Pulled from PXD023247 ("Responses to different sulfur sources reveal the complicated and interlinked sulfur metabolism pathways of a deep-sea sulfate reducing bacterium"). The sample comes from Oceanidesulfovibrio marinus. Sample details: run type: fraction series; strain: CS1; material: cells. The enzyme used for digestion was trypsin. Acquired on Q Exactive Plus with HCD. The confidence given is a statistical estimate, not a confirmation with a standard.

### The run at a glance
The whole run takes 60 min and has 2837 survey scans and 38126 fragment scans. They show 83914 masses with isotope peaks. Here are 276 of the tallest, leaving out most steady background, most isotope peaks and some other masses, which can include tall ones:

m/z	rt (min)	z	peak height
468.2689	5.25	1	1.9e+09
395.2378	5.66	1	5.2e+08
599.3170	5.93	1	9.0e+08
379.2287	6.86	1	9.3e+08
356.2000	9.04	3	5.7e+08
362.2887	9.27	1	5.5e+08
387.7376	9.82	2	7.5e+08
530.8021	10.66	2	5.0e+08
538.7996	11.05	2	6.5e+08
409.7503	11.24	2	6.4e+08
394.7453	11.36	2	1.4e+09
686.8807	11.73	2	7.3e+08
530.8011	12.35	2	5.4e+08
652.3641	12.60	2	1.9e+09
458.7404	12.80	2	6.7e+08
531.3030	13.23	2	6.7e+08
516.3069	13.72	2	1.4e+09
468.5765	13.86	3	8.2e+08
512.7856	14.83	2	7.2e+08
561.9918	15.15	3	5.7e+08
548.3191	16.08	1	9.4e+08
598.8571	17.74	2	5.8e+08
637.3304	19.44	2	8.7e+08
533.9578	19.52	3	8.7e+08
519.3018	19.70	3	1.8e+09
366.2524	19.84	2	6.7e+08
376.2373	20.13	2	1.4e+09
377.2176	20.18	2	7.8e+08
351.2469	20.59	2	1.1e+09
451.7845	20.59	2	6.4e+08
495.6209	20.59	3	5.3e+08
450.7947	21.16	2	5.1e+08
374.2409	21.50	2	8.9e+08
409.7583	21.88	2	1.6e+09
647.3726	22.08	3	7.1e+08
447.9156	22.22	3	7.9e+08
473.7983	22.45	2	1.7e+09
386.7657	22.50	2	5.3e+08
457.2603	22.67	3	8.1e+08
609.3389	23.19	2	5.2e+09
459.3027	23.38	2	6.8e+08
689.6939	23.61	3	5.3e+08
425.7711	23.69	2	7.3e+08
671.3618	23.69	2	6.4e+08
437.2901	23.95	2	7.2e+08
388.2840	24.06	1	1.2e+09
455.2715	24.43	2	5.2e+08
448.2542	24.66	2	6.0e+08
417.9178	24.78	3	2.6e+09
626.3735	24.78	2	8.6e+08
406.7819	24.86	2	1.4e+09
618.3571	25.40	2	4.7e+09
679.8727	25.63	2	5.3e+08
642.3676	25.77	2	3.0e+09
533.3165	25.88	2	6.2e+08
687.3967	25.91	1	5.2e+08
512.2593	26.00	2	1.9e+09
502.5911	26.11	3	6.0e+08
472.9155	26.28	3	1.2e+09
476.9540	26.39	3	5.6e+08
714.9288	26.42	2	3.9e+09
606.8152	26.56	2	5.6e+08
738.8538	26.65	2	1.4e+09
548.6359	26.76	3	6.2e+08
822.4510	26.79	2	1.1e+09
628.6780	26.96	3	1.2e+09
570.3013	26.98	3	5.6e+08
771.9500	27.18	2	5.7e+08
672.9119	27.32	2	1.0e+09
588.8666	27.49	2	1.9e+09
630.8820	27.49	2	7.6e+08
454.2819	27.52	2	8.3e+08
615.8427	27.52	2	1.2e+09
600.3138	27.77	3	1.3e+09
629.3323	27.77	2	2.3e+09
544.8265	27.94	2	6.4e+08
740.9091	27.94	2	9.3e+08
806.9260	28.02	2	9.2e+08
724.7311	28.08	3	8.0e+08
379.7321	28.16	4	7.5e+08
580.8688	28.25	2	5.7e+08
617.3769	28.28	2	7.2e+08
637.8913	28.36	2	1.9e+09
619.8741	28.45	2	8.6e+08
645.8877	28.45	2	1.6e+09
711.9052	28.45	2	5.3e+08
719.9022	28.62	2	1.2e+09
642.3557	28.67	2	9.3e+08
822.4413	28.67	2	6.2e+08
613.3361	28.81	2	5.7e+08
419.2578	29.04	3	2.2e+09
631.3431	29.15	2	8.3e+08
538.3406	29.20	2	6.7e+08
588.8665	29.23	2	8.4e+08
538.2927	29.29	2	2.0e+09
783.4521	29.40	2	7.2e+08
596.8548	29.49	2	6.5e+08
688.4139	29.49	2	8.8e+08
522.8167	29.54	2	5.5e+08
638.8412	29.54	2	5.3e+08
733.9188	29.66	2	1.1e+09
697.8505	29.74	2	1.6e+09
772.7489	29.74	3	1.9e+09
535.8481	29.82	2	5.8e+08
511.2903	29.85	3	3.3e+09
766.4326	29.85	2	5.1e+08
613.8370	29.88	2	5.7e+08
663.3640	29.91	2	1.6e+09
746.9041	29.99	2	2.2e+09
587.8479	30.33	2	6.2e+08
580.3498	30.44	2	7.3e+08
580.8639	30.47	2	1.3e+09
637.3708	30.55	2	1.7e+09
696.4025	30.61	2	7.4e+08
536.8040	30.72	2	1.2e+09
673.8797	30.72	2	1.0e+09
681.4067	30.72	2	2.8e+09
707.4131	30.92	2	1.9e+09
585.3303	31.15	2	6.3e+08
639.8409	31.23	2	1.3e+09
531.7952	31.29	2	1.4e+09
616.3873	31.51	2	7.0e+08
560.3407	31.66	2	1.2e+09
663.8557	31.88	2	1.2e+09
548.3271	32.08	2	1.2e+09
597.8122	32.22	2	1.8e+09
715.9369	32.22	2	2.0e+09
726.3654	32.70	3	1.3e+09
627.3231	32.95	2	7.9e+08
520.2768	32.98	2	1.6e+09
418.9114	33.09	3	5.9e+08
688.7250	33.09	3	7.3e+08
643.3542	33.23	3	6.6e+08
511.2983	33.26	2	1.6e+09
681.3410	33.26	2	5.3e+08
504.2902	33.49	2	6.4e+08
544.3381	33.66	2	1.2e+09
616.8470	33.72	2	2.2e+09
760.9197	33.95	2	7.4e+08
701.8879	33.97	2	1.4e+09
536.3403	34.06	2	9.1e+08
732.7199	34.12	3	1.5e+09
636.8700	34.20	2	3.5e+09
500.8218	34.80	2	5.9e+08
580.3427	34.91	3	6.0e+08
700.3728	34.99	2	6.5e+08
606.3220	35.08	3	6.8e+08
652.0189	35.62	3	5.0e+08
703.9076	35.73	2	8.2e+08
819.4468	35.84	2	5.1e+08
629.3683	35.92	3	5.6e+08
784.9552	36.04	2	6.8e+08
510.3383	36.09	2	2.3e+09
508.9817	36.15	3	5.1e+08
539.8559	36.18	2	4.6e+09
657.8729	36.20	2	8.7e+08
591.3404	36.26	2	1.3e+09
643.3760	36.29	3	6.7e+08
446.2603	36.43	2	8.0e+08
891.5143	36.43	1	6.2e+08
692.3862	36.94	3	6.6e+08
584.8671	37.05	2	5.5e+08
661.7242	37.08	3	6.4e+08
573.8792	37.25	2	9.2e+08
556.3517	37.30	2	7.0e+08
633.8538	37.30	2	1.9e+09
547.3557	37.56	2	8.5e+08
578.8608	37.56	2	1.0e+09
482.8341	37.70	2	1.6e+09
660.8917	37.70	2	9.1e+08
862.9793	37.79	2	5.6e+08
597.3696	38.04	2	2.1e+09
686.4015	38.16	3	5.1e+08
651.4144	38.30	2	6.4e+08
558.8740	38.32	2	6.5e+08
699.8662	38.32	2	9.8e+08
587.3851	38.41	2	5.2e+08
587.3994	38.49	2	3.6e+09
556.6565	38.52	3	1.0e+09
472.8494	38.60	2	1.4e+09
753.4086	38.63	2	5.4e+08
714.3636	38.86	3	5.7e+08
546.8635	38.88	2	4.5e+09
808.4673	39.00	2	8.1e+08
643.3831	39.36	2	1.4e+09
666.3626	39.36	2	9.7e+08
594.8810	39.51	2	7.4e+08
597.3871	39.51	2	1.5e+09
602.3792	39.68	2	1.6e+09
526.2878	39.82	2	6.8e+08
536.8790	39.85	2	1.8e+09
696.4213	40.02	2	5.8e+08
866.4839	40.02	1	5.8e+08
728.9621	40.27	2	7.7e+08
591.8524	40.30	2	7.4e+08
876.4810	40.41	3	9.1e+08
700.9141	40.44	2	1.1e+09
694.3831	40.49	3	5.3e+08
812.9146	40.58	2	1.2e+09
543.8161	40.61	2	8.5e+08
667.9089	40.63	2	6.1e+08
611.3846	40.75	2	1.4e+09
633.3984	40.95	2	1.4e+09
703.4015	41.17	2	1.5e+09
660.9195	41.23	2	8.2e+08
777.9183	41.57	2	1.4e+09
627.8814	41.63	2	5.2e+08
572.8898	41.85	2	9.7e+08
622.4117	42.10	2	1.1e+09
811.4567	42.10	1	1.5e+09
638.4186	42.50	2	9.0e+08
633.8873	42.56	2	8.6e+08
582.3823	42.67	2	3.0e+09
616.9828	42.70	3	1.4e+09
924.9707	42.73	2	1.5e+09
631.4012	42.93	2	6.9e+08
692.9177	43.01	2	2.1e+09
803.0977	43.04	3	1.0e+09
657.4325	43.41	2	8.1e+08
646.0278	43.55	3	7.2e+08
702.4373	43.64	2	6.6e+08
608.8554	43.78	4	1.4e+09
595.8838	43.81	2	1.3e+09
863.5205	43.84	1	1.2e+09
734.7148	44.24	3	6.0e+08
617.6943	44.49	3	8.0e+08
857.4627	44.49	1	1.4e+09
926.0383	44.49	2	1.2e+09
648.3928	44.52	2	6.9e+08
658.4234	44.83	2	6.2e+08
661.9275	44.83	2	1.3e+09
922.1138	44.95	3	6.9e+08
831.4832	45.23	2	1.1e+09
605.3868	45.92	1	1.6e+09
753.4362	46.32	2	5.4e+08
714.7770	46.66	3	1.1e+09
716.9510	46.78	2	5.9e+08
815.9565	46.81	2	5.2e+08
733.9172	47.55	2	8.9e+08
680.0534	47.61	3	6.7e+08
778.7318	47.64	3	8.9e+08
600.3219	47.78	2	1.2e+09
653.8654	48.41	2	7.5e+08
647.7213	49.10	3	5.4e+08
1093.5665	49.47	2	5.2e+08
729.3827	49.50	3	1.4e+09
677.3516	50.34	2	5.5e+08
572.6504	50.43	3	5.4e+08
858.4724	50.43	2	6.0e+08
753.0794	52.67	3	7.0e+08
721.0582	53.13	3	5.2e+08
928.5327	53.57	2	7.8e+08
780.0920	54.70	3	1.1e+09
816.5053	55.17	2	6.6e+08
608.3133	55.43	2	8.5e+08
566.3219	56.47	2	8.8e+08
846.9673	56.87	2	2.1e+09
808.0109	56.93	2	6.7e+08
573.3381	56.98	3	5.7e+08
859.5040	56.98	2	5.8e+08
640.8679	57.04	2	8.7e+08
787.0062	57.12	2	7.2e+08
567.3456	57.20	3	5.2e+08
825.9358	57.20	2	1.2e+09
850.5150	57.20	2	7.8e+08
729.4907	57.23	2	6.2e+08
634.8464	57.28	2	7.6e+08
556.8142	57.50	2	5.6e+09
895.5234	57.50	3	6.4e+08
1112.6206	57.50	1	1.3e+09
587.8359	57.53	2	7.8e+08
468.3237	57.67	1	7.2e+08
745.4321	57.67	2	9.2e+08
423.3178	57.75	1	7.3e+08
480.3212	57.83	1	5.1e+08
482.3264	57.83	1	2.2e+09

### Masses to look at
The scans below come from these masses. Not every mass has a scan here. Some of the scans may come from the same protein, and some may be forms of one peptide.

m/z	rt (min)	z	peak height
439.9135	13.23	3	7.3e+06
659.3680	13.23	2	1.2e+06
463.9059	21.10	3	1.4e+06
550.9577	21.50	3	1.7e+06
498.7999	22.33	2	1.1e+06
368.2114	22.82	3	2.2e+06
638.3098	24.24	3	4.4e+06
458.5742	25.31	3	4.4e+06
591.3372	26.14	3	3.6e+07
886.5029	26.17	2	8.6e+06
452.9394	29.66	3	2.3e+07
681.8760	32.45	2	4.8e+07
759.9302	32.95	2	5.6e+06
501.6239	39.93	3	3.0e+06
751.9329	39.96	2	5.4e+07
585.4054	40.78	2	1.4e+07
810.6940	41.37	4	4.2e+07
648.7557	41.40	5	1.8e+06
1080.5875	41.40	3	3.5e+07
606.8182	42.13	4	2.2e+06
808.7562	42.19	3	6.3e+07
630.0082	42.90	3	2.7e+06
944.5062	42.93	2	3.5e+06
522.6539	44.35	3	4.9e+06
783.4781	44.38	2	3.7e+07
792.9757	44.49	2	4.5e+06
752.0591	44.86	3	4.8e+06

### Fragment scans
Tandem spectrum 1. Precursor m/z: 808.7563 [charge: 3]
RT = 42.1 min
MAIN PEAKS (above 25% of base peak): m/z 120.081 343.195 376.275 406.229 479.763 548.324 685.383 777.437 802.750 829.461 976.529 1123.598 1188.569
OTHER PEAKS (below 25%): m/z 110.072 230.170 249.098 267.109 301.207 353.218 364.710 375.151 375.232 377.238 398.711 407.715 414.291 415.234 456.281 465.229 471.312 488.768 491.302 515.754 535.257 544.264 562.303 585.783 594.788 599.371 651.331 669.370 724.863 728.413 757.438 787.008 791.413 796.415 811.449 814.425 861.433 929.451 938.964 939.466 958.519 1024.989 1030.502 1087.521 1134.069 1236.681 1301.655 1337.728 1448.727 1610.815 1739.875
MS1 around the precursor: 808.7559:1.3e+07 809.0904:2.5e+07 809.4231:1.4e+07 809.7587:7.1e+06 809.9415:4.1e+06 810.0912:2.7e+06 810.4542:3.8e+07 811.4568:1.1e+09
Sequence: [TMT6plex]-ALGQETFFLTGTDEHGDK[TMT6plex] - 99%
Source protein: Methionine--tRNA ligase (metG, A0ABX6NAD1)
Interpreted peaks:
m/z 120.081: imm(F)
m/z 548.324: y3
m/z 376.275: y1
m/z 343.195: y4^2+
m/z 976.529: b7
m/z 1123.598: b8
m/z 802.750: precursor-H2O^3+
m/z 829.461: b6
m/z 685.383: y4
m/z 1188.569: y9
m/z 230.170: cleaved tag
m/z 1087.521: y8
m/z 110.072: imm(H)
m/z 594.788: y9^2+
m/z 544.264: y8^2+
m/z 728.413: b5
m/z 398.711: y5-H2O^2+
m/z 811.449: b6-H2O
m/z 301.207: b1
m/z 929.451: y6
m/z 1236.681: b9
m/z 491.302: y2
m/z 407.715: y5^2+
m/z 814.425: y5
m/z 414.291: b2
m/z 599.371: b4
m/z 465.229: y6^2+
m/z 651.331: y10^2+
m/z 515.754: y7^2+
m/z 724.863: y11^2+
m/z 1301.655: y10
m/z 1030.502: y7
m/z 585.783: y9-H2O^2+
m/z 939.466: b15^2+ M+1
m/z 471.312: b3
m/z 938.964: b15^2+
m/z 1739.875: b14
m/z 796.415: y5-H2O
m/z 535.257: y8-H2O^2+
m/z 1610.815: b13
m/z 267.109: internal EH
m/z 958.519: b7-H2O
m/z 1448.727: y11
m/z 249.098: internal EH-H2O
m/z 1337.728: b10
m/z 1024.989: b17^2+
m/z 375.151: internal TGTD

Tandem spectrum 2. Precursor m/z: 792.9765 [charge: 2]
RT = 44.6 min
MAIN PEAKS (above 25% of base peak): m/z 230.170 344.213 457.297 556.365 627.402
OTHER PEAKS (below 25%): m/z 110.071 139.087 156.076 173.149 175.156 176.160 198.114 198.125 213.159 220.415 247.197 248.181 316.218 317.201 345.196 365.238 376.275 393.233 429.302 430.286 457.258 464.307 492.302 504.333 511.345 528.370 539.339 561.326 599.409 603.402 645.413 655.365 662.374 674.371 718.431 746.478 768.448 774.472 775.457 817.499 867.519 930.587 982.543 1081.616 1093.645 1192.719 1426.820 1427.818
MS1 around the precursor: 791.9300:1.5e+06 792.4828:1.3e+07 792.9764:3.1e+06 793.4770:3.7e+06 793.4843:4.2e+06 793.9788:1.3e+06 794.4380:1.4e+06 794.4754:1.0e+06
Sequence: [TMT6plex]-YVYLVDVQK[TMT6plex] - 99%
Source protein: Cell shape-determining protein MreC (mreC, A0ABX6NH33)
Interpreted peaks:
m/z 230.170: cleaved tag
m/z 393.233: b1
m/z 603.402: y3
m/z 492.302: b2
m/z 376.275: y1
m/z 982.543: b6
m/z 655.365: b3
m/z 768.448: b4
m/z 718.431: y4
m/z 817.499: y5
m/z 1093.645: y7
m/z 365.238: a1
m/z 504.333: y2
m/z 867.519: b5
m/z 1192.719: y8
m/z 930.587: y6
m/z 464.307: a2
m/z 1081.616: b7

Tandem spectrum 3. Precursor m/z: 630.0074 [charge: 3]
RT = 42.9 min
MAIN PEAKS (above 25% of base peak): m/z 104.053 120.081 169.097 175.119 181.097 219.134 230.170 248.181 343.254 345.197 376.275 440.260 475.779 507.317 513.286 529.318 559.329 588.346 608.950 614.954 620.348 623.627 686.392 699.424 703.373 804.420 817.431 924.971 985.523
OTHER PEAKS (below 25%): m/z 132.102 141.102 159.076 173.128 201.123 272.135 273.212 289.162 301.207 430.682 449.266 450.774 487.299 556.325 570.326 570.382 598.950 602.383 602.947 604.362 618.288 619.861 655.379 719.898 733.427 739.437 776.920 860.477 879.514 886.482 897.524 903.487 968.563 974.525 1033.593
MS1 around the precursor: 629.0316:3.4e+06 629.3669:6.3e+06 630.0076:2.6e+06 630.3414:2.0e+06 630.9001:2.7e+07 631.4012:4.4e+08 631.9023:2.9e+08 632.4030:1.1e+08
Sequence: [TMT6plex]-LVEDMPAVTDTGVVGR - 99%
Source protein: Cell shape-determining protein MreC (mreC, A0ABX6NH33)
Interpreted peaks:
m/z 230.170: cleaved tag
m/z 686.392: b4
m/z 817.431: b5
m/z 804.420: y8
m/z 175.119: y1
m/z 588.346: y6
m/z 343.254: b1
m/z 104.053: imm(M)
m/z 985.523: b7
m/z 703.373: y7
m/z 903.487: y9
m/z 487.299: y5
m/z 974.525: y10

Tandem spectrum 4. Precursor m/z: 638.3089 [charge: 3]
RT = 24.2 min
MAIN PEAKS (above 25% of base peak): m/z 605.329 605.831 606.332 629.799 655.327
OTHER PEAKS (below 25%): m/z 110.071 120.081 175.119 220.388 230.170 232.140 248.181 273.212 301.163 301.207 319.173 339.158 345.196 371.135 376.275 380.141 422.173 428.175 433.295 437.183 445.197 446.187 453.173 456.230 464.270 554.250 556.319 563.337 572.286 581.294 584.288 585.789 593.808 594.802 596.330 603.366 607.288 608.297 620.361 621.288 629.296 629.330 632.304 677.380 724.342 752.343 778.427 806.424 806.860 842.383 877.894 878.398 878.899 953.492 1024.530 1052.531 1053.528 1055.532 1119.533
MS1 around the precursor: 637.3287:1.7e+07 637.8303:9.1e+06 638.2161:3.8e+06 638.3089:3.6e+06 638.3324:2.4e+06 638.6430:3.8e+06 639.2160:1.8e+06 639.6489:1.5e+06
Sequence: unknown

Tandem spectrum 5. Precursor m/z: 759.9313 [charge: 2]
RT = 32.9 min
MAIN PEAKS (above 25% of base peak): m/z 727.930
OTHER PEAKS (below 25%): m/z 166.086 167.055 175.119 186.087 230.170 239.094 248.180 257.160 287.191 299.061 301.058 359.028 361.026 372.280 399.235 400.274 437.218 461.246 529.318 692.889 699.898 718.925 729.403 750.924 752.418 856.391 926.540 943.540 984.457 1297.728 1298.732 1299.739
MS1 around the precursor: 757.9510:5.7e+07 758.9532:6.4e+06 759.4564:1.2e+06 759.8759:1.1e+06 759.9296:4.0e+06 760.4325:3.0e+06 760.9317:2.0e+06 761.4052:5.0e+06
Sequence: [TMT6plex]-GLESQGM[Oxidation]ILAVR - 90%
Source protein: Methionine--tRNA ligase (metG, A0ABX6NAD1)
Interpreted peaks:
m/z 727.930: precursor-CH4SO^2+
m/z 175.119: y1
m/z 230.170: cleaved tag
m/z 529.318: b3
m/z 400.274: b2
m/z 750.924: precursor-H2O^2+
m/z 926.540: y9-CH4SO
m/z 287.191: b1
m/z 257.160: y2-NH3
m/z 372.280: a2

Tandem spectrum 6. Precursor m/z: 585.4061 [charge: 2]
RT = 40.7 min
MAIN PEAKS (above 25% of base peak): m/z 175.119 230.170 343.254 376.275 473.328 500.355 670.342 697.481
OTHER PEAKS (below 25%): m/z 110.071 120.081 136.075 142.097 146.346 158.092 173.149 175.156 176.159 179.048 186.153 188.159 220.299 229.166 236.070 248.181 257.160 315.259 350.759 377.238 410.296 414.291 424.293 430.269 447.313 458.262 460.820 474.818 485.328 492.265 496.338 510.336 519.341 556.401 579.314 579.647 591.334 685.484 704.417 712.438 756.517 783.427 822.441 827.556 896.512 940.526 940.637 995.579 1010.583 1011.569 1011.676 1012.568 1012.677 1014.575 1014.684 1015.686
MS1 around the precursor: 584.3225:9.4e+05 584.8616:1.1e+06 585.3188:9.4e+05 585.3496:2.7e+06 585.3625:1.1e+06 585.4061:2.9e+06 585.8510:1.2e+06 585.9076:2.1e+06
Sequence: [TMT6plex]-LAAVIPK[TMT6plex] - 60%; or something unlisted - 40%
Source protein: Phosphoenolpyruvate synthase (DQK91_21265, A0A6P1ZC08), if the peptide is right
Interpreted peaks:
m/z 473.328: y2
m/z 230.170: cleaved tag
m/z 343.254: b1
m/z 697.481: b5
m/z 376.275: y1
m/z 485.328: b3
m/z 414.291: b2
m/z 315.259: a1
m/z 827.556: y6
m/z 756.517: y5
m/z 685.484: y4

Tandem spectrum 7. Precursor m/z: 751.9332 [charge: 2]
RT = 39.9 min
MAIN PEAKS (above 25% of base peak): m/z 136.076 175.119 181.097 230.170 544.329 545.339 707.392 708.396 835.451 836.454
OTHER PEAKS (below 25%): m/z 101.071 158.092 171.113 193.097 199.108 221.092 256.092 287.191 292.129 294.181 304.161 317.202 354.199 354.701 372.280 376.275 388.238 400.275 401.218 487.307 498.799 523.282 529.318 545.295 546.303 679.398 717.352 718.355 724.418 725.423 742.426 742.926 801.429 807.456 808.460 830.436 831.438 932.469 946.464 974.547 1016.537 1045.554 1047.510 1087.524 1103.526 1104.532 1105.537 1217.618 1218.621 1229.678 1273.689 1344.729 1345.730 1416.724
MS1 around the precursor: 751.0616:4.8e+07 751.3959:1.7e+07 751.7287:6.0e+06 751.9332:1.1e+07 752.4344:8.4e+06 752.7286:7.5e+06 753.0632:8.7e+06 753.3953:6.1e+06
Against scan 5, the neutral mass is about 16.00 Da lighter. The peaks in common include scan 5's b1, b2, b3 and y1.
Sequence: [TMT6plex]-GLESQGMILAVR - 90%
Source protein: Methionine--tRNA ligase (metG, A0ABX6NAD1)
Interpreted peaks:
m/z 175.119: y1
m/z 230.170: cleaved tag
m/z 101.071: imm(Q)
m/z 529.318: b3
m/z 932.469: b7
m/z 1045.554: b8
m/z 400.275: b2
m/z 287.191: b1
m/z 742.926: precursor-H2O^2+
m/z 974.547: y9
m/z 801.429: b6
m/z 742.426: y7-NH3
m/z 158.092: y1-NH3
m/z 1229.678: b10
m/z 372.280: a2

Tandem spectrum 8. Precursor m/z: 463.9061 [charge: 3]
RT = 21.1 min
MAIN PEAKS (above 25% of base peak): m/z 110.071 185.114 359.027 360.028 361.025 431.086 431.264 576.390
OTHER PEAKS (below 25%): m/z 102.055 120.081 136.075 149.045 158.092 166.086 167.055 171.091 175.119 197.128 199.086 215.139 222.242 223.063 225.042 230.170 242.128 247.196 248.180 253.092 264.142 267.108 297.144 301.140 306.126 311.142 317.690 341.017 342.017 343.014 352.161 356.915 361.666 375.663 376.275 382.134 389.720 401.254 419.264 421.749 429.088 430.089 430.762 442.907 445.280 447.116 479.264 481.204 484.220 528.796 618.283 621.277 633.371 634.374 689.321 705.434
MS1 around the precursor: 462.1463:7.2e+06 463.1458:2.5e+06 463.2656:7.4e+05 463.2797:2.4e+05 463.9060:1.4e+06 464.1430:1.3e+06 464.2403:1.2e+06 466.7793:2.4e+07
Sequence: M[Oxidation]WVDHELSK[TMT6plex] - 55%; or MW[Oxidation]VDHELSK[TMT6plex] - 30%; or something unlisted - 15%
The fragments leave the site open.
Source protein: Alkyl hydroperoxide reductase C (DQK91_16965, A0A6P1ZCI2)
Interpreted peaks under the best match:
m/z 110.071: imm(H)
m/z 576.390: y3
m/z 376.275: y1
m/z 230.170: cleaved tag
m/z 102.055: imm(E)
m/z 705.434: y4
m/z 306.126: a2
m/z 421.749: y5^2+
m/z 528.796: y7^2+
m/z 621.277: b5-CH4SO
m/z 479.264: y6^2+
m/z 484.220: b4-CH4SO

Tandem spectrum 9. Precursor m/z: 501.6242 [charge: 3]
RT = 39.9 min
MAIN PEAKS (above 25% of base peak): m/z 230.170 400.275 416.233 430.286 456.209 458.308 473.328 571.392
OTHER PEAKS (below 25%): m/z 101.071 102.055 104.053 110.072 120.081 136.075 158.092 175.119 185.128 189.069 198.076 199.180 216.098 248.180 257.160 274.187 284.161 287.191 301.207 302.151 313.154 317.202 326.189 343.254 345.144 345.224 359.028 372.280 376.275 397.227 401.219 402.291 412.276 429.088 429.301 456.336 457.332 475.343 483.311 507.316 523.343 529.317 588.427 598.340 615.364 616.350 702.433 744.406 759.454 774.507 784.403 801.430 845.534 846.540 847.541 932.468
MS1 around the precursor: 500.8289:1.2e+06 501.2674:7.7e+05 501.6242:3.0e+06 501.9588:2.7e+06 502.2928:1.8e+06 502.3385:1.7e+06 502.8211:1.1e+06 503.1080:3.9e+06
The same neutral mass as scan 7, in a different charge state and at about the same time. Shared peaks include scan 7's b1, b2, b3, b6, b7 and y1.
Sequence: [TMT6plex]-GLESQGMILAVR - 99%
Source protein: Methionine--tRNA ligase (metG, A0ABX6NAD1)
Interpreted peaks:
m/z 458.308: y4
m/z 230.170: cleaved tag
m/z 400.275: b2
m/z 571.392: y5
m/z 529.317: b3
m/z 801.430: b6
m/z 759.454: y7
m/z 345.224: y3
m/z 175.119: y1
m/z 104.053: imm(M)
m/z 932.468: b7
m/z 598.340: b4-H2O
m/z 372.280: a2
m/z 616.350: b4
m/z 702.433: y6
m/z 102.055: imm(E)
m/z 101.071: imm(Q)
m/z 744.406: b5
m/z 257.160: y2-NH3
m/z 274.187: y2
m/z 287.191: b1
m/z 302.151: internal GMI
m/z 158.092: y1-NH3
m/z 784.403: b6-NH3

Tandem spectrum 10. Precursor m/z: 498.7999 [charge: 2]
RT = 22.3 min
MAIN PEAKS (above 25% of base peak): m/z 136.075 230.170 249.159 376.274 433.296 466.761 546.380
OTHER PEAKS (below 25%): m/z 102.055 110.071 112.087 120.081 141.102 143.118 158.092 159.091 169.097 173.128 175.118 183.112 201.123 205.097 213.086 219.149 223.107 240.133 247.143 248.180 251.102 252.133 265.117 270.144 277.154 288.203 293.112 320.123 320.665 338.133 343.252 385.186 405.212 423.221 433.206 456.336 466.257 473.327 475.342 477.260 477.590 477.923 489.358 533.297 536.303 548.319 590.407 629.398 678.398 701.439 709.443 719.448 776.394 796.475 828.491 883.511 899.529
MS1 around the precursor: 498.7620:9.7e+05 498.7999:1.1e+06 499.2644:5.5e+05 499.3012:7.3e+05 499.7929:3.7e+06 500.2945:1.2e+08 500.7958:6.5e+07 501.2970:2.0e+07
Sequence: LSSYLGK[TMT6plex] - 99%
Source protein: Alkyl hydroperoxide reductase C (DQK91_16965, A0A6P1ZCI2)
Interpreted peaks:
m/z 433.296: y2
m/z 136.075: imm(Y)
m/z 376.274: y1
m/z 546.380: y3
m/z 230.170: cleaved tag
m/z 270.144: b3-H2O
m/z 201.123: b2
m/z 709.443: y4
m/z 173.128: a2
m/z 183.112: b2-H2O
m/z 320.123: internal SSY-H2O
m/z 796.475: y5
m/z 338.133: internal SSY
m/z 883.511: y6
m/z 433.206: b4-H2O

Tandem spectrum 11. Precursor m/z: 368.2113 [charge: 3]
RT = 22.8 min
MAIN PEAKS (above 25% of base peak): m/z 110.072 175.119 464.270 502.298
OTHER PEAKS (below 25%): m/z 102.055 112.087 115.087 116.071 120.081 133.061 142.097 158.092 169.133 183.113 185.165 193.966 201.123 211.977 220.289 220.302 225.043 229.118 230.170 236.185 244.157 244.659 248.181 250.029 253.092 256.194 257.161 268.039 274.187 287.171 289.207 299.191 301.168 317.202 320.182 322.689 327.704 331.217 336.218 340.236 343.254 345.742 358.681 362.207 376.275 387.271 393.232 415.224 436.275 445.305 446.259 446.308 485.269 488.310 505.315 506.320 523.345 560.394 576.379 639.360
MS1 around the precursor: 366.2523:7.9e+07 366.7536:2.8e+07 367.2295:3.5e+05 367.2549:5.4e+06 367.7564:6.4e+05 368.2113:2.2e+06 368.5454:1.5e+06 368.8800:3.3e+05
Sequence: [TMT6plex]-SFHDLVR - 99%
Source protein: Phosphoenolpyruvate synthase (DQK91_21265, A0A6P1ZC08)
Interpreted peaks:
m/z 110.072: imm(H)
m/z 464.270: b2
m/z 502.298: y4
m/z 175.119: y1
m/z 387.271: y3
m/z 317.202: b1
m/z 358.681: b4^2+
m/z 436.275: a2
m/z 120.081: imm(F)
m/z 301.168: b3^2+
m/z 230.170: cleaved tag
m/z 320.182: y5^2+
m/z 274.187: y2
m/z 158.092: y1-NH3
m/z 201.123: internal DL-CO
m/z 229.118: internal DL
m/z 257.161: y2-NH3
m/z 446.259: b2-H2O
m/z 112.087: imm(R-NH3)
m/z 289.207: a1
m/z 362.207: precursor-H2O^3+
m/z 639.360: y5
m/z 253.092: internal HD
m/z 415.224: b5^2+
m/z 485.269: y4-NH3

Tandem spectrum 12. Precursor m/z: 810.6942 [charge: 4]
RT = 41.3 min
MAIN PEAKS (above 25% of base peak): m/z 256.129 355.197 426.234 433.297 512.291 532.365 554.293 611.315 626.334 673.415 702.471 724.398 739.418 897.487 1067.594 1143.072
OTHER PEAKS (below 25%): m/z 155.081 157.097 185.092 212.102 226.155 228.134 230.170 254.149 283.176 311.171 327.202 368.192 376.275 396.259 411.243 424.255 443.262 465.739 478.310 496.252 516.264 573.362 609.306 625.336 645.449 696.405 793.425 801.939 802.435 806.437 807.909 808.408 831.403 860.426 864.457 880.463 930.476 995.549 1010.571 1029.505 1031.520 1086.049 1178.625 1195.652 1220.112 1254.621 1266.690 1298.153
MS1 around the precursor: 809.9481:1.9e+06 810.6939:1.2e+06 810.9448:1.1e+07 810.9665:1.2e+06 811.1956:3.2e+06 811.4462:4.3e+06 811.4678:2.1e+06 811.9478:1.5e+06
Sequence: [TMT6plex]-ETQGGEVTPSGWRPGSTTLNPGVGLVGK[TMT6plex] - 90%
Source protein: Alkyl hydroperoxide reductase C (DQK91_16965, A0A6P1ZCI2)
Interpreted peaks:
m/z 433.297: y2
m/z 426.234: internal TLNP
m/z 532.365: y3
m/z 1143.072: b20^2+
m/z 702.471: y5
m/z 311.171: internal PGVG
m/z 1086.049: b19^2+
m/z 831.403: b6
m/z 376.275: y1
m/z 230.170: cleaved tag
m/z 478.310: y8^2+
m/z 1031.520: b8
m/z 645.449: y4
m/z 808.408: b13^2+ M+1
m/z 327.202: internal GVGL
m/z 1298.153: b24^2+
m/z 254.149: internal PGV
m/z 930.476: b7
m/z 807.909: b13^2+
m/z 1029.505: b18^2+
m/z 1220.112: b22^2+
m/z 368.192: internal NPGV
m/z 424.255: internal PGVGL
m/z 806.437: precursor-NH3^4+
m/z 1254.621: b11-H2O

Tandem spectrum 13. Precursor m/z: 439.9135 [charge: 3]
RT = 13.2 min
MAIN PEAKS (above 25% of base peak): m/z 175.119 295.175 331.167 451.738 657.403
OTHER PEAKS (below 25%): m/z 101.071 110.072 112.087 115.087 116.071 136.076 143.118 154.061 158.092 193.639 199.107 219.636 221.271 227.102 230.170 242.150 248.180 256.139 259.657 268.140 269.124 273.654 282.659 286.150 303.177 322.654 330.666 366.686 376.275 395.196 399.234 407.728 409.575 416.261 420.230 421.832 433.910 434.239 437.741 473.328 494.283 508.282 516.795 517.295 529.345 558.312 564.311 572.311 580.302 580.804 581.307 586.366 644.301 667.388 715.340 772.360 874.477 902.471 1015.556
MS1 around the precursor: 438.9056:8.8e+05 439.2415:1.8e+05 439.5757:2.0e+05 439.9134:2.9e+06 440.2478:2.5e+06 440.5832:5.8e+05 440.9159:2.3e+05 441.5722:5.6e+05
Sequence: [TMT6plex]-RC[Carbamidomethyl]DAGLIQR - 99%
Source protein: Phosphoenolpyruvate synthase (DQK91_21265, A0A6P1ZC08)
Interpreted peaks:
m/z 331.167: b3^2+
m/z 175.119: y1
m/z 657.403: y6
m/z 451.738: b6^2+
m/z 586.366: y5
m/z 416.261: y3
m/z 508.282: b7^2+
m/z 644.301: b3-NH3
m/z 303.177: y2
m/z 158.092: y1-NH3
m/z 286.150: y2-NH3
m/z 230.170: cleaved tag
m/z 772.360: b5-NH3
m/z 112.087: imm(R-NH3)
m/z 572.311: b8^2+
m/z 395.196: b5^2+
m/z 101.071: imm(Q)
m/z 529.345: y4
m/z 193.639: b1^2+
m/z 902.471: b6
m/z 242.150: internal IQ
m/z 322.654: b3-NH3^2+
m/z 273.654: b2^2+
m/z 366.686: b4^2+
m/z 434.239: precursor-NH3^3+
m/z 433.910: precursor-H2O^3+
m/z 399.234: y3-NH3
m/z 874.477: a6
m/z 715.340: b4-NH3
m/z 1015.556: b7

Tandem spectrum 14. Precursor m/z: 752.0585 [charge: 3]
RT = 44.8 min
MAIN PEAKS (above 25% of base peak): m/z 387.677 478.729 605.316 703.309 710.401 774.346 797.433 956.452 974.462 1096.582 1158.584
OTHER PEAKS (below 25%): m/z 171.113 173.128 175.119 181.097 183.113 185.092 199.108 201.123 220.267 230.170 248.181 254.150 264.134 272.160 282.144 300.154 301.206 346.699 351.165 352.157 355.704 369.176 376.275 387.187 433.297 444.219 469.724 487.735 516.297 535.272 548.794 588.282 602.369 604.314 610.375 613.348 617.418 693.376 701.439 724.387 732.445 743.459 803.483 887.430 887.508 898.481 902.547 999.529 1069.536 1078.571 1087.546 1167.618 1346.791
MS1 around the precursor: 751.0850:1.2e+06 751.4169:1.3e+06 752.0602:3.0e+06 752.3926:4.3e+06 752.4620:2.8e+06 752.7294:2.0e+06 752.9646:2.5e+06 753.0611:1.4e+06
Sequence: [TMT6plex]-DENDALSLAPTTSPPPLMR - 99%
Source protein: Phosphoenolpyruvate synthase (DQK91_21265, A0A6P1ZC08)
Interpreted peaks:
m/z 1096.582: y10
m/z 710.401: y6
m/z 956.452: b7-H2O
m/z 774.346: b5
m/z 703.309: b4
m/z 1158.584: b9
m/z 974.462: b7
m/z 797.433: y7
m/z 898.481: y8
m/z 355.704: y6^2+
m/z 887.430: b6
m/z 199.108: internal PT
m/z 282.144: internal SPP
m/z 230.170: cleaved tag
m/z 171.113: internal PT-CO
m/z 201.123: internal LS
m/z 1087.546: b8
m/z 183.113: internal LS-H2O
m/z 1069.536: b8-H2O
m/z 613.348: y5
m/z 548.794: y10^2+
m/z 175.119: y1
m/z 999.529: y9
m/z 181.097: internal PT-H2O
m/z 1167.618: y11
m/z 1078.571: y10-H2O
m/z 264.134: internal SPP-H2O
m/z 693.376: y6-NH3
m/z 254.150: internal ALS-H2O
m/z 173.128: internal LS-CO
m/z 387.187: internal DALS
m/z 516.297: y4
m/z 300.154: internal DAL
m/z 588.282: b3
m/z 185.092: internal SP
m/z 272.160: internal ALS
Further peaks fit a co-eluting peptide: [TMT6plex]-ATSLVADALGK[TMT6plex], charge 2, m/z 752.46; its peaks: y1 376.275, y2 433.297, b4 602.369, y4 617.418, b5 701.439, y5 732.445, y6 803.483, b7 887.508, y7 902.547

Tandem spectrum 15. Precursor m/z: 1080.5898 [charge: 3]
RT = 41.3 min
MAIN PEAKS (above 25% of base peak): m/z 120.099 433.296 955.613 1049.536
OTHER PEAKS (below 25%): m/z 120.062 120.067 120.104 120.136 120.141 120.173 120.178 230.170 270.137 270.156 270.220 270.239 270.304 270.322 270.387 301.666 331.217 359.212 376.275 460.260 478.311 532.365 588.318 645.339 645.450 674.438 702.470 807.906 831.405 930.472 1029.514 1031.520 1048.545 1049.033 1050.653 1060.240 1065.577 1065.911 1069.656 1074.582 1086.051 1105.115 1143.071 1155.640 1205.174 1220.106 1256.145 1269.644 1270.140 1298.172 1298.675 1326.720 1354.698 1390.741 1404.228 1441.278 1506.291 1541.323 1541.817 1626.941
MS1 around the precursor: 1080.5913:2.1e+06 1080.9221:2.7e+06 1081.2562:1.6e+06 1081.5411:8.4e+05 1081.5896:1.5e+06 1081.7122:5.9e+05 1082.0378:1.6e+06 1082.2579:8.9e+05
The same neutral mass as scan 12, at another charge and at about the same time. Recurring here: that scan's b20^2+, b22^2+, y1, y2, y3, y4, y5 and y8^2+.
Sequence: [TMT6plex]-ETQGGEVTPSGWRPGSTTLNPGVGLVGK[TMT6plex] - 99%
Source protein: Alkyl hydroperoxide reductase C (DQK91_16965, A0A6P1ZCI2)
Interpreted peaks:
m/z 433.296: y2
m/z 955.613: y8
m/z 230.170: cleaved tag
m/z 1143.071: b20^2+
m/z 359.212: b1
m/z 1074.582: precursor-H2O^3+
m/z 807.906: b13^2+
m/z 702.470: y5
m/z 376.275: y1
m/z 1105.115: y20^2+
m/z 532.365: y3
m/z 1031.520: b8
m/z 831.405: b6
m/z 1270.140: b23^2+ M+1
m/z 588.318: b3
m/z 1155.640: y21^2+
m/z 930.472: b7
m/z 1404.228: b26^2+
m/z 460.260: b2
m/z 1205.174: y22^2+
m/z 1441.278: y27^2+
m/z 1326.720: y25^2+
m/z 1269.644: b23^2+
m/z 1354.698: b25^2+
m/z 478.311: y8^2+
m/z 331.217: a1
m/z 645.339: b4
m/z 1390.741: y26^2+
m/z 1086.051: b19^2+
m/z 1220.106: b22^2+
m/z 1069.656: y9
m/z 645.450: y4
m/z 1029.514: b18^2+

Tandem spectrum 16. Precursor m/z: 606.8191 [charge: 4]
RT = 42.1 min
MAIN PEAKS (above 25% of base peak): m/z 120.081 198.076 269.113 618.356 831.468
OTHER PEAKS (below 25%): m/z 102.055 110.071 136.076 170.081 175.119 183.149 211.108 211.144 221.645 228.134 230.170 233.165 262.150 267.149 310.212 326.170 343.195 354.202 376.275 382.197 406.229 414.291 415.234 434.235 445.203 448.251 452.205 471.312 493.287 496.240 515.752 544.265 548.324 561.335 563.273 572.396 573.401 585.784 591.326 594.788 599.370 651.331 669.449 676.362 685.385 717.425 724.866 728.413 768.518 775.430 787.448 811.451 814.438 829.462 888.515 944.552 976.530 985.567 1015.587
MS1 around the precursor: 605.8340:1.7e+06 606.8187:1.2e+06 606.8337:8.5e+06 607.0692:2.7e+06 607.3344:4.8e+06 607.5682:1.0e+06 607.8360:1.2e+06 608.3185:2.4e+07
Same neutral mass as scan 1, in a different charge state and at about the same time. Shared peaks include that scan's y3, y4, y4^2+, y7^2+, y8^2+, y9^2+, y10^2+ and y11^2+.
Sequence: [TMT6plex]-ALGQETFFLTGTDEHGDK[TMT6plex] - 99%
Source protein: Methionine--tRNA ligase (metG, A0ABX6NAD1)
Interpreted peaks:
m/z 120.081: imm(F)
m/z 594.788: y9^2+
m/z 544.265: y8^2+
m/z 548.324: y3
m/z 376.275: y1
m/z 651.331: y10^2+
m/z 599.370: b4
m/z 724.866: y11^2+
m/z 811.451: b6-H2O
m/z 728.413: b5
m/z 829.462: b6
m/z 230.170: cleaved tag
m/z 343.195: y4^2+
m/z 976.530: b7
m/z 471.312: b3
m/z 414.291: b2
m/z 685.385: y4
m/z 110.071: imm(H)
m/z 585.784: y9-H2O^2+
m/z 102.055: imm(E)
m/z 515.752: y7^2+

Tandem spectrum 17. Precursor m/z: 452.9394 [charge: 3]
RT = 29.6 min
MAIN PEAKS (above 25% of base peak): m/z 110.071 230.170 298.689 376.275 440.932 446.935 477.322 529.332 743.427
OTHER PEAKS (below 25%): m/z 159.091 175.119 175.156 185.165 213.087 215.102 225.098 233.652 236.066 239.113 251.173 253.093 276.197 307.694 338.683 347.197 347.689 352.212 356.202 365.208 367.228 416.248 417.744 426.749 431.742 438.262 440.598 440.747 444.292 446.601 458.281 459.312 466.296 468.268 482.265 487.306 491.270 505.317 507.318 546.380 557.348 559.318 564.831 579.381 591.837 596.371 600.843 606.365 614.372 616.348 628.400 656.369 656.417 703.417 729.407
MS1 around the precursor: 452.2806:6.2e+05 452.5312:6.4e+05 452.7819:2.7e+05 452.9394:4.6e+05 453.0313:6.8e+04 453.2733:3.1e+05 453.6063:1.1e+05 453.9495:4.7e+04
Sequence: [TMT6plex]-WLVDHTK[TMT6plex] - 99%
Source protein: Methionine--tRNA ligase (metG, A0ABX6NAD1)
Interpreted peaks:
m/z 110.071: imm(H)
m/z 446.935: precursor-H2O^3+
m/z 477.322: y2
m/z 230.170: cleaved tag
m/z 376.275: y1
m/z 743.427: b4
m/z 298.689: y3-H2O^2+
m/z 529.332: b2
m/z 307.694: y3^2+
m/z 416.248: b1
m/z 440.747: b5^2+
m/z 628.400: b3
m/z 356.202: y4-H2O^2+
m/z 253.093: internal DH
m/z 491.270: b6^2+
m/z 459.312: y2-H2O
m/z 159.091: imm(W)
m/z 365.208: y4^2+
m/z 729.407: y4
m/z 225.098: internal DH-CO
m/z 482.265: b6-H2O^2+
m/z 431.742: b5-H2O^2+
m/z 596.371: y3-H2O
m/z 239.113: internal HT
m/z 215.102: internal VD

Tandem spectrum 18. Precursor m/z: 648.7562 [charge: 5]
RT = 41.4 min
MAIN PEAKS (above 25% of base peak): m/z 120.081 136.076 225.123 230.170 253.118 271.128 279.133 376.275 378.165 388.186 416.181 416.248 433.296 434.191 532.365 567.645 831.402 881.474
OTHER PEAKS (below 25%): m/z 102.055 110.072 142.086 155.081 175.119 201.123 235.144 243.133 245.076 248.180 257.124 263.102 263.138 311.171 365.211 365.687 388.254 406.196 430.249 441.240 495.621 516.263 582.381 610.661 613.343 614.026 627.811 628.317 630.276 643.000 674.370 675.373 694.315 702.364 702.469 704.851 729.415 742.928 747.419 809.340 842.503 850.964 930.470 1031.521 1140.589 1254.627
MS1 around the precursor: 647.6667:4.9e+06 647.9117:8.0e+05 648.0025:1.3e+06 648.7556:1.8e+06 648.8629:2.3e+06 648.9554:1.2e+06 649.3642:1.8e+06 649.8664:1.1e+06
Same neutral mass as scan 15, in a different charge state and at about the same time. Recurring here: scan 15's b6, b7, b8, y1, y2, y3 and y5.
Sequence: [TMT6plex]-ETQGGEVTPSGWRPGSTTLNPGVGLVGK[TMT6plex] - 90%
Source protein: Alkyl hydroperoxide reductase C (DQK91_16965, A0A6P1ZCI2)
Interpreted peaks:
m/z 433.296: y2
m/z 230.170: cleaved tag
m/z 532.365: y3
m/z 831.402: b6
m/z 376.275: y1
m/z 702.469: y5
m/z 674.370: a5
m/z 102.055: imm(E)
m/z 930.470: b7
m/z 628.317: b4-NH3
m/z 702.364: b5
m/z 1031.521: b8

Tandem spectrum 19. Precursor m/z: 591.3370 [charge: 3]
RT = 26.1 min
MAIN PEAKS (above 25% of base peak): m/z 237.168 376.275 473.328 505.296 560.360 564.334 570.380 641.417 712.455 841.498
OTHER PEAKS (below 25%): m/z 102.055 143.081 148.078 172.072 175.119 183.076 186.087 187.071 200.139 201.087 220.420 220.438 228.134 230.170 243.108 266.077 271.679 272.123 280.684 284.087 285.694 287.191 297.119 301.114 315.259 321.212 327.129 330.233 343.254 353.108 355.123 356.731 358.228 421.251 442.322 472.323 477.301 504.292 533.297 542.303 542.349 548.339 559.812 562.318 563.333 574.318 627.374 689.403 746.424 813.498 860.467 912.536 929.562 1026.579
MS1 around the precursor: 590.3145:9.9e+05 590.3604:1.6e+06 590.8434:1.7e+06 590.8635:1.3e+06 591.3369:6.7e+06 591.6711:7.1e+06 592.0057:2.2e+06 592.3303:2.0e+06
Sequence: [TMT6plex]-IVQAAEANGESPK[TMT6plex] - 99%
Source protein: Methionine--tRNA ligase (metG, A0ABX6NAD1)
Interpreted peaks:
m/z 473.328: y2
m/z 560.360: y3
m/z 641.417: b4
m/z 376.275: y1
m/z 712.455: b5
m/z 237.168: y2^2+
m/z 841.498: b6
m/z 570.380: b3
m/z 230.170: cleaved tag
m/z 102.055: imm(E)
m/z 201.087: internal AE
m/z 746.424: y5
m/z 442.322: b2
m/z 912.536: b7
m/z 280.684: y3^2+
m/z 343.254: b1
m/z 689.403: y4
m/z 860.467: y6
m/z 200.139: internal VQ-CO
m/z 172.072: internal NG
m/z 272.123: internal AAE
m/z 301.114: internal NGE
m/z 186.087: internal AN
m/z 187.071: internal GE
m/z 228.134: internal VQ
m/z 542.349: y3-H2O
m/z 243.108: internal ANG
m/z 183.076: internal AE-H2O
m/z 1026.579: b8
m/z 315.259: a1
m/z 813.498: a6
m/z 271.679: y3-H2O^2+
m/z 143.081: internal AA

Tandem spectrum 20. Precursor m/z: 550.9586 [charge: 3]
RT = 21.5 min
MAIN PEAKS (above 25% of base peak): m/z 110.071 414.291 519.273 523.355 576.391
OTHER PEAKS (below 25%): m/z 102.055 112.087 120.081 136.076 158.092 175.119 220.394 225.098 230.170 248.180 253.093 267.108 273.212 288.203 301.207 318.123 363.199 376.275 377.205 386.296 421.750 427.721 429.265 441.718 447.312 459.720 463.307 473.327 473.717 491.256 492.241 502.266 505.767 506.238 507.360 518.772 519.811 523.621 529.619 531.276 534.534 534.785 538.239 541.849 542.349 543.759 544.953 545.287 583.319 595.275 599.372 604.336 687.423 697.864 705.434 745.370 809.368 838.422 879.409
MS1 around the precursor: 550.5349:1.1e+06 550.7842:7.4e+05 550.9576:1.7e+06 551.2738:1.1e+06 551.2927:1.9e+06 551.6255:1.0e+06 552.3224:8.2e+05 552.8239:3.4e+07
Sequence: [TMT6plex]-M[Oxidation]W[Dioxidation]VDHELSK[TMT6plex] - 90%
Source protein: Alkyl hydroperoxide reductase C (DQK91_16965, A0A6P1ZCI2)
Interpreted peaks:
m/z 110.071: imm(H)
m/z 576.391: y3
m/z 463.307: y2
m/z 376.275: y1
m/z 230.170: cleaved tag
m/z 745.370: b4-CH4SO
m/z 705.434: y4
m/z 473.717: b5^2+
m/z 538.239: b6^2+
m/z 809.368: b4
m/z 531.276: b2-CH4SO
m/z 421.750: y5^2+
m/z 595.275: b2
m/z 377.205: b1
m/z 102.055: imm(E)
m/z 545.287: precursor-H2O^3+ M+1
m/z 687.423: y4-H2O
m/z 544.953: precursor-H2O^3+

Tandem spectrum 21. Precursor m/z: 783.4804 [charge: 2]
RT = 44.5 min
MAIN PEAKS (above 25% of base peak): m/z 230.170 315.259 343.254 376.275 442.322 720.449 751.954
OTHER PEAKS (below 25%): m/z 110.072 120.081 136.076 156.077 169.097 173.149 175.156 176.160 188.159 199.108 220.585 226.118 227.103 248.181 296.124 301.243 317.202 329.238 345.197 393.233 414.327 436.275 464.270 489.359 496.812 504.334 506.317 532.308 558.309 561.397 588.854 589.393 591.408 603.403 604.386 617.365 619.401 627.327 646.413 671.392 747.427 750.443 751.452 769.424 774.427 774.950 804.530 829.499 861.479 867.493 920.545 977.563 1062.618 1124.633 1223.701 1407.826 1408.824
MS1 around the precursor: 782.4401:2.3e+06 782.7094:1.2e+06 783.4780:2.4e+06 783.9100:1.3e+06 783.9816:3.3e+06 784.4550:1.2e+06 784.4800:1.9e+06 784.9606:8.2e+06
Sequence: [TMT6plex]-IVFGPGYVQK[TMT6plex] - 99%
Source protein: Iron-containing alcohol dehydrogenase (E8L03_05130, A0ABX6NKP1)
Interpreted peaks:
m/z 230.170: cleaved tag
m/z 376.275: y1
m/z 343.254: b1
m/z 442.322: b2
m/z 315.259: a1
m/z 977.563: y7
m/z 589.393: b3
m/z 504.334: y2
m/z 646.413: b4
m/z 1124.633: y8
m/z 1223.701: y9
m/z 920.545: y6
m/z 603.403: y3
m/z 120.081: imm(F)
m/z 136.076: imm(Y)
m/z 414.327: a2
m/z 561.397: a3
m/z 1062.618: b8

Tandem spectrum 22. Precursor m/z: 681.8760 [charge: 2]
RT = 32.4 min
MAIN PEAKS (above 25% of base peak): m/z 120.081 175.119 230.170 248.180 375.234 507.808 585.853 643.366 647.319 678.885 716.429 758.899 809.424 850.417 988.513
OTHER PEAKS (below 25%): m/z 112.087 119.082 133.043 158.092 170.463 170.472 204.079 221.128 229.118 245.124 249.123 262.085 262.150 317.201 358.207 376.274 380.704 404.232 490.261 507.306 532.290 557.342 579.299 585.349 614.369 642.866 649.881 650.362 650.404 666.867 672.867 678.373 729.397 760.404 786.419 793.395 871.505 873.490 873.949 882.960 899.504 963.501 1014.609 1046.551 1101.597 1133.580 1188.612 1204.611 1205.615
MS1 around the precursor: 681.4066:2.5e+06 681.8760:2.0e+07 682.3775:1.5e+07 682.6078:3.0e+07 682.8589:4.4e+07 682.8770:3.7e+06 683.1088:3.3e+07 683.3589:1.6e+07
Sequence: [TMT6plex]-SSQDILDLSR - 99%
Source protein: endopeptidase La (E8L03_15900, A0ABX6NI45)
Interpreted peaks:
m/z 375.234: y3
m/z 988.513: b7
m/z 647.319: b4
m/z 230.170: cleaved tag
m/z 175.119: y1
m/z 716.429: y6
m/z 672.867: precursor-H2O^2+
m/z 760.404: b5
m/z 245.124: y2-NH3
m/z 317.201: b1
m/z 873.490: b6
m/z 1046.551: y9
m/z 158.092: y1-NH3
m/z 532.290: b3
m/z 1101.597: b8
m/z 262.150: y2
m/z 358.207: y3-NH3
m/z 112.087: imm(R-NH3)
m/z 490.261: y4
m/z 404.232: b2

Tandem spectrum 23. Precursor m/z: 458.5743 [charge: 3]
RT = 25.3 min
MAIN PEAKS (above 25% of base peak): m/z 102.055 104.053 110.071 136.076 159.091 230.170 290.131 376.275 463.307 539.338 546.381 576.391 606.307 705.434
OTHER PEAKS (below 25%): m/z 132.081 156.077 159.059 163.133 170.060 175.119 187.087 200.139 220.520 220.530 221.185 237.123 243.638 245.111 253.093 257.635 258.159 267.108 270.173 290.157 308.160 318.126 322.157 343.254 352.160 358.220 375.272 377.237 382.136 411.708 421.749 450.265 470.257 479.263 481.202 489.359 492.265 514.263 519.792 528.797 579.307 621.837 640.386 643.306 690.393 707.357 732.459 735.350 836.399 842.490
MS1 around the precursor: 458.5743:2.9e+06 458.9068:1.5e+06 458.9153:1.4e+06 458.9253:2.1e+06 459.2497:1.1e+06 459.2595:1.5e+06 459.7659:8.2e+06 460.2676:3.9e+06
Compared with scan 20, this peptide measures about 277.15 Da lighter. Shared peaks include that scan's y1, y2, y3, y4 and y5^2+. Shifted by that mass: that scan's b2 to 318.126.
Sequence: MWVDHELSK[TMT6plex] - 99%
Source protein: Alkyl hydroperoxide reductase C (DQK91_16965, A0A6P1ZCI2)
Interpreted peaks:
m/z 376.275: y1
m/z 463.307: y2
m/z 104.053: imm(M)
m/z 576.391: y3
m/z 159.091: imm(W)
m/z 290.131: a2
m/z 230.170: cleaved tag
m/z 102.055: imm(E)
m/z 705.434: y4
m/z 110.071: imm(H)
m/z 421.749: y5^2+
m/z 479.263: y6^2+
m/z 621.837: y8^2+
m/z 528.797: y7^2+
m/z 253.093: internal DH
m/z 318.126: b2
m/z 481.202: internal VDHE
m/z 352.160: internal VDH
m/z 382.136: internal DHE
m/z 267.108: internal HE
m/z 470.257: y6-H2O^2+
m/z 519.792: y7-H2O^2+
m/z 842.490: y5

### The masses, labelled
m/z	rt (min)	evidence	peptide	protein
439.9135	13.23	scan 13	[TMT6plex]-RC[Carbamidomethyl]DAGLIQR	Phosphoenolpyruvate synthase (A0A6P1ZC08)
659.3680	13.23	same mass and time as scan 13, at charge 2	[TMT6plex]-RC[Carbamidomethyl]DAGLIQR	Phosphoenolpyruvate synthase (A0A6P1ZC08)
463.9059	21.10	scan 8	M[Oxidation]WVDHELSK[TMT6plex] (site uncertain)	Alkyl hydroperoxide reductase C (A0A6P1ZCI2)
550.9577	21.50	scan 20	[TMT6plex]-M[Oxidation]W[Dioxidation]VDHELSK[TMT6plex]	Alkyl hydroperoxide reductase C (A0A6P1ZCI2)
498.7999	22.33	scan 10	LSSYLGK[TMT6plex]	Alkyl hydroperoxide reductase C (A0A6P1ZCI2)
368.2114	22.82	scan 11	[TMT6plex]-SFHDLVR	Phosphoenolpyruvate synthase (A0A6P1ZC08)
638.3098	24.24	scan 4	unassigned	-
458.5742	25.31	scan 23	MWVDHELSK[TMT6plex]	Alkyl hydroperoxide reductase C (A0A6P1ZCI2)
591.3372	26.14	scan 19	[TMT6plex]-IVQAAEANGESPK[TMT6plex]	metG
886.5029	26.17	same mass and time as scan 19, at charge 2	[TMT6plex]-IVQAAEANGESPK[TMT6plex]	metG
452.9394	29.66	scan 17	[TMT6plex]-WLVDHTK[TMT6plex]	metG
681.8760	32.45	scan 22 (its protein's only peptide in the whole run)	[TMT6plex]-SSQDILDLSR	endopeptidase La (A0ABX6NI45) (rests on one peptide)
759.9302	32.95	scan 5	[TMT6plex]-GLESQGM[Oxidation]ILAVR	metG
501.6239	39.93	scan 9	[TMT6plex]-GLESQGMILAVR	metG
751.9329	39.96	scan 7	[TMT6plex]-GLESQGMILAVR	metG
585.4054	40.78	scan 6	[TMT6plex]-LAAVIPK[TMT6plex] (uncertain)	Phosphoenolpyruvate synthase (A0A6P1ZC08), if the peptide is right
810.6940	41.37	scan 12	[TMT6plex]-ETQGGEVTPSGWRPGSTTLNPGVGLVGK[TMT6plex]	Alkyl hydroperoxide reductase C (A0A6P1ZCI2)
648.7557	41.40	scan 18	[TMT6plex]-ETQGGEVTPSGWRPGSTTLNPGVGLVGK[TMT6plex]	Alkyl hydroperoxide reductase C (A0A6P1ZCI2)
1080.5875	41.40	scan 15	[TMT6plex]-ETQGGEVTPSGWRPGSTTLNPGVGLVGK[TMT6plex]	Alkyl hydroperoxide reductase C (A0A6P1ZCI2)
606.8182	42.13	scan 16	[TMT6plex]-ALGQETFFLTGTDEHGDK[TMT6plex]	metG
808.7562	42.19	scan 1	[TMT6plex]-ALGQETFFLTGTDEHGDK[TMT6plex]	metG
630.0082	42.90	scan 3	[TMT6plex]-LVEDMPAVTDTGVVGR	mreC
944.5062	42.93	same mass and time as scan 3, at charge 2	[TMT6plex]-LVEDMPAVTDTGVVGR	mreC
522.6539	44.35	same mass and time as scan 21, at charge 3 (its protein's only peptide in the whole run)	[TMT6plex]-IVFGPGYVQK[TMT6plex]	Iron-containing alcohol dehydrogenase (A0ABX6NKP1) (rests on one peptide)
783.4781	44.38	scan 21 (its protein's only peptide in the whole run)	[TMT6plex]-IVFGPGYVQK[TMT6plex]	Iron-containing alcohol dehydrogenase (A0ABX6NKP1) (rests on one peptide)
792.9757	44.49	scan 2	[TMT6plex]-YVYLVDVQK[TMT6plex]	mreC
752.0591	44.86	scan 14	[TMT6plex]-DENDALSLAPTTSPPPLMR	Phosphoenolpyruvate synthase (A0A6P1ZC08)

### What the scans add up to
- Scans 1, 5, 7, 9, 16, 17 and 19: 4 peptides of Methionine--tRNA ligase (metG, A0ABX6NAD1). These scans cover residues 37-67, 290-296 and 621-632 of its 653 residues.
- Scans 2 and 3: 2 peptides of Cell shape-determining protein MreC (mreC, A0ABX6NH33). These scans cover residues 65-73 and 145-160 of its 344 residues.
- Scans 8, 10, 12, 15, 18, 20 and 23: 3 peptides of Alkyl hydroperoxide reductase C (DQK91_16965, A0A6P1ZCI2). These scans cover residues 64-70, 119-127 and 202-229 of its 241 residues.
- Scans 11, 13 and 14: 3 peptides of Phosphoenolpyruvate synthase (DQK91_21265, A0A6P1ZC08). These scans cover residues 351-369, 604-610 and 797-805 of its 843 residues. Scan 6 may belong here too.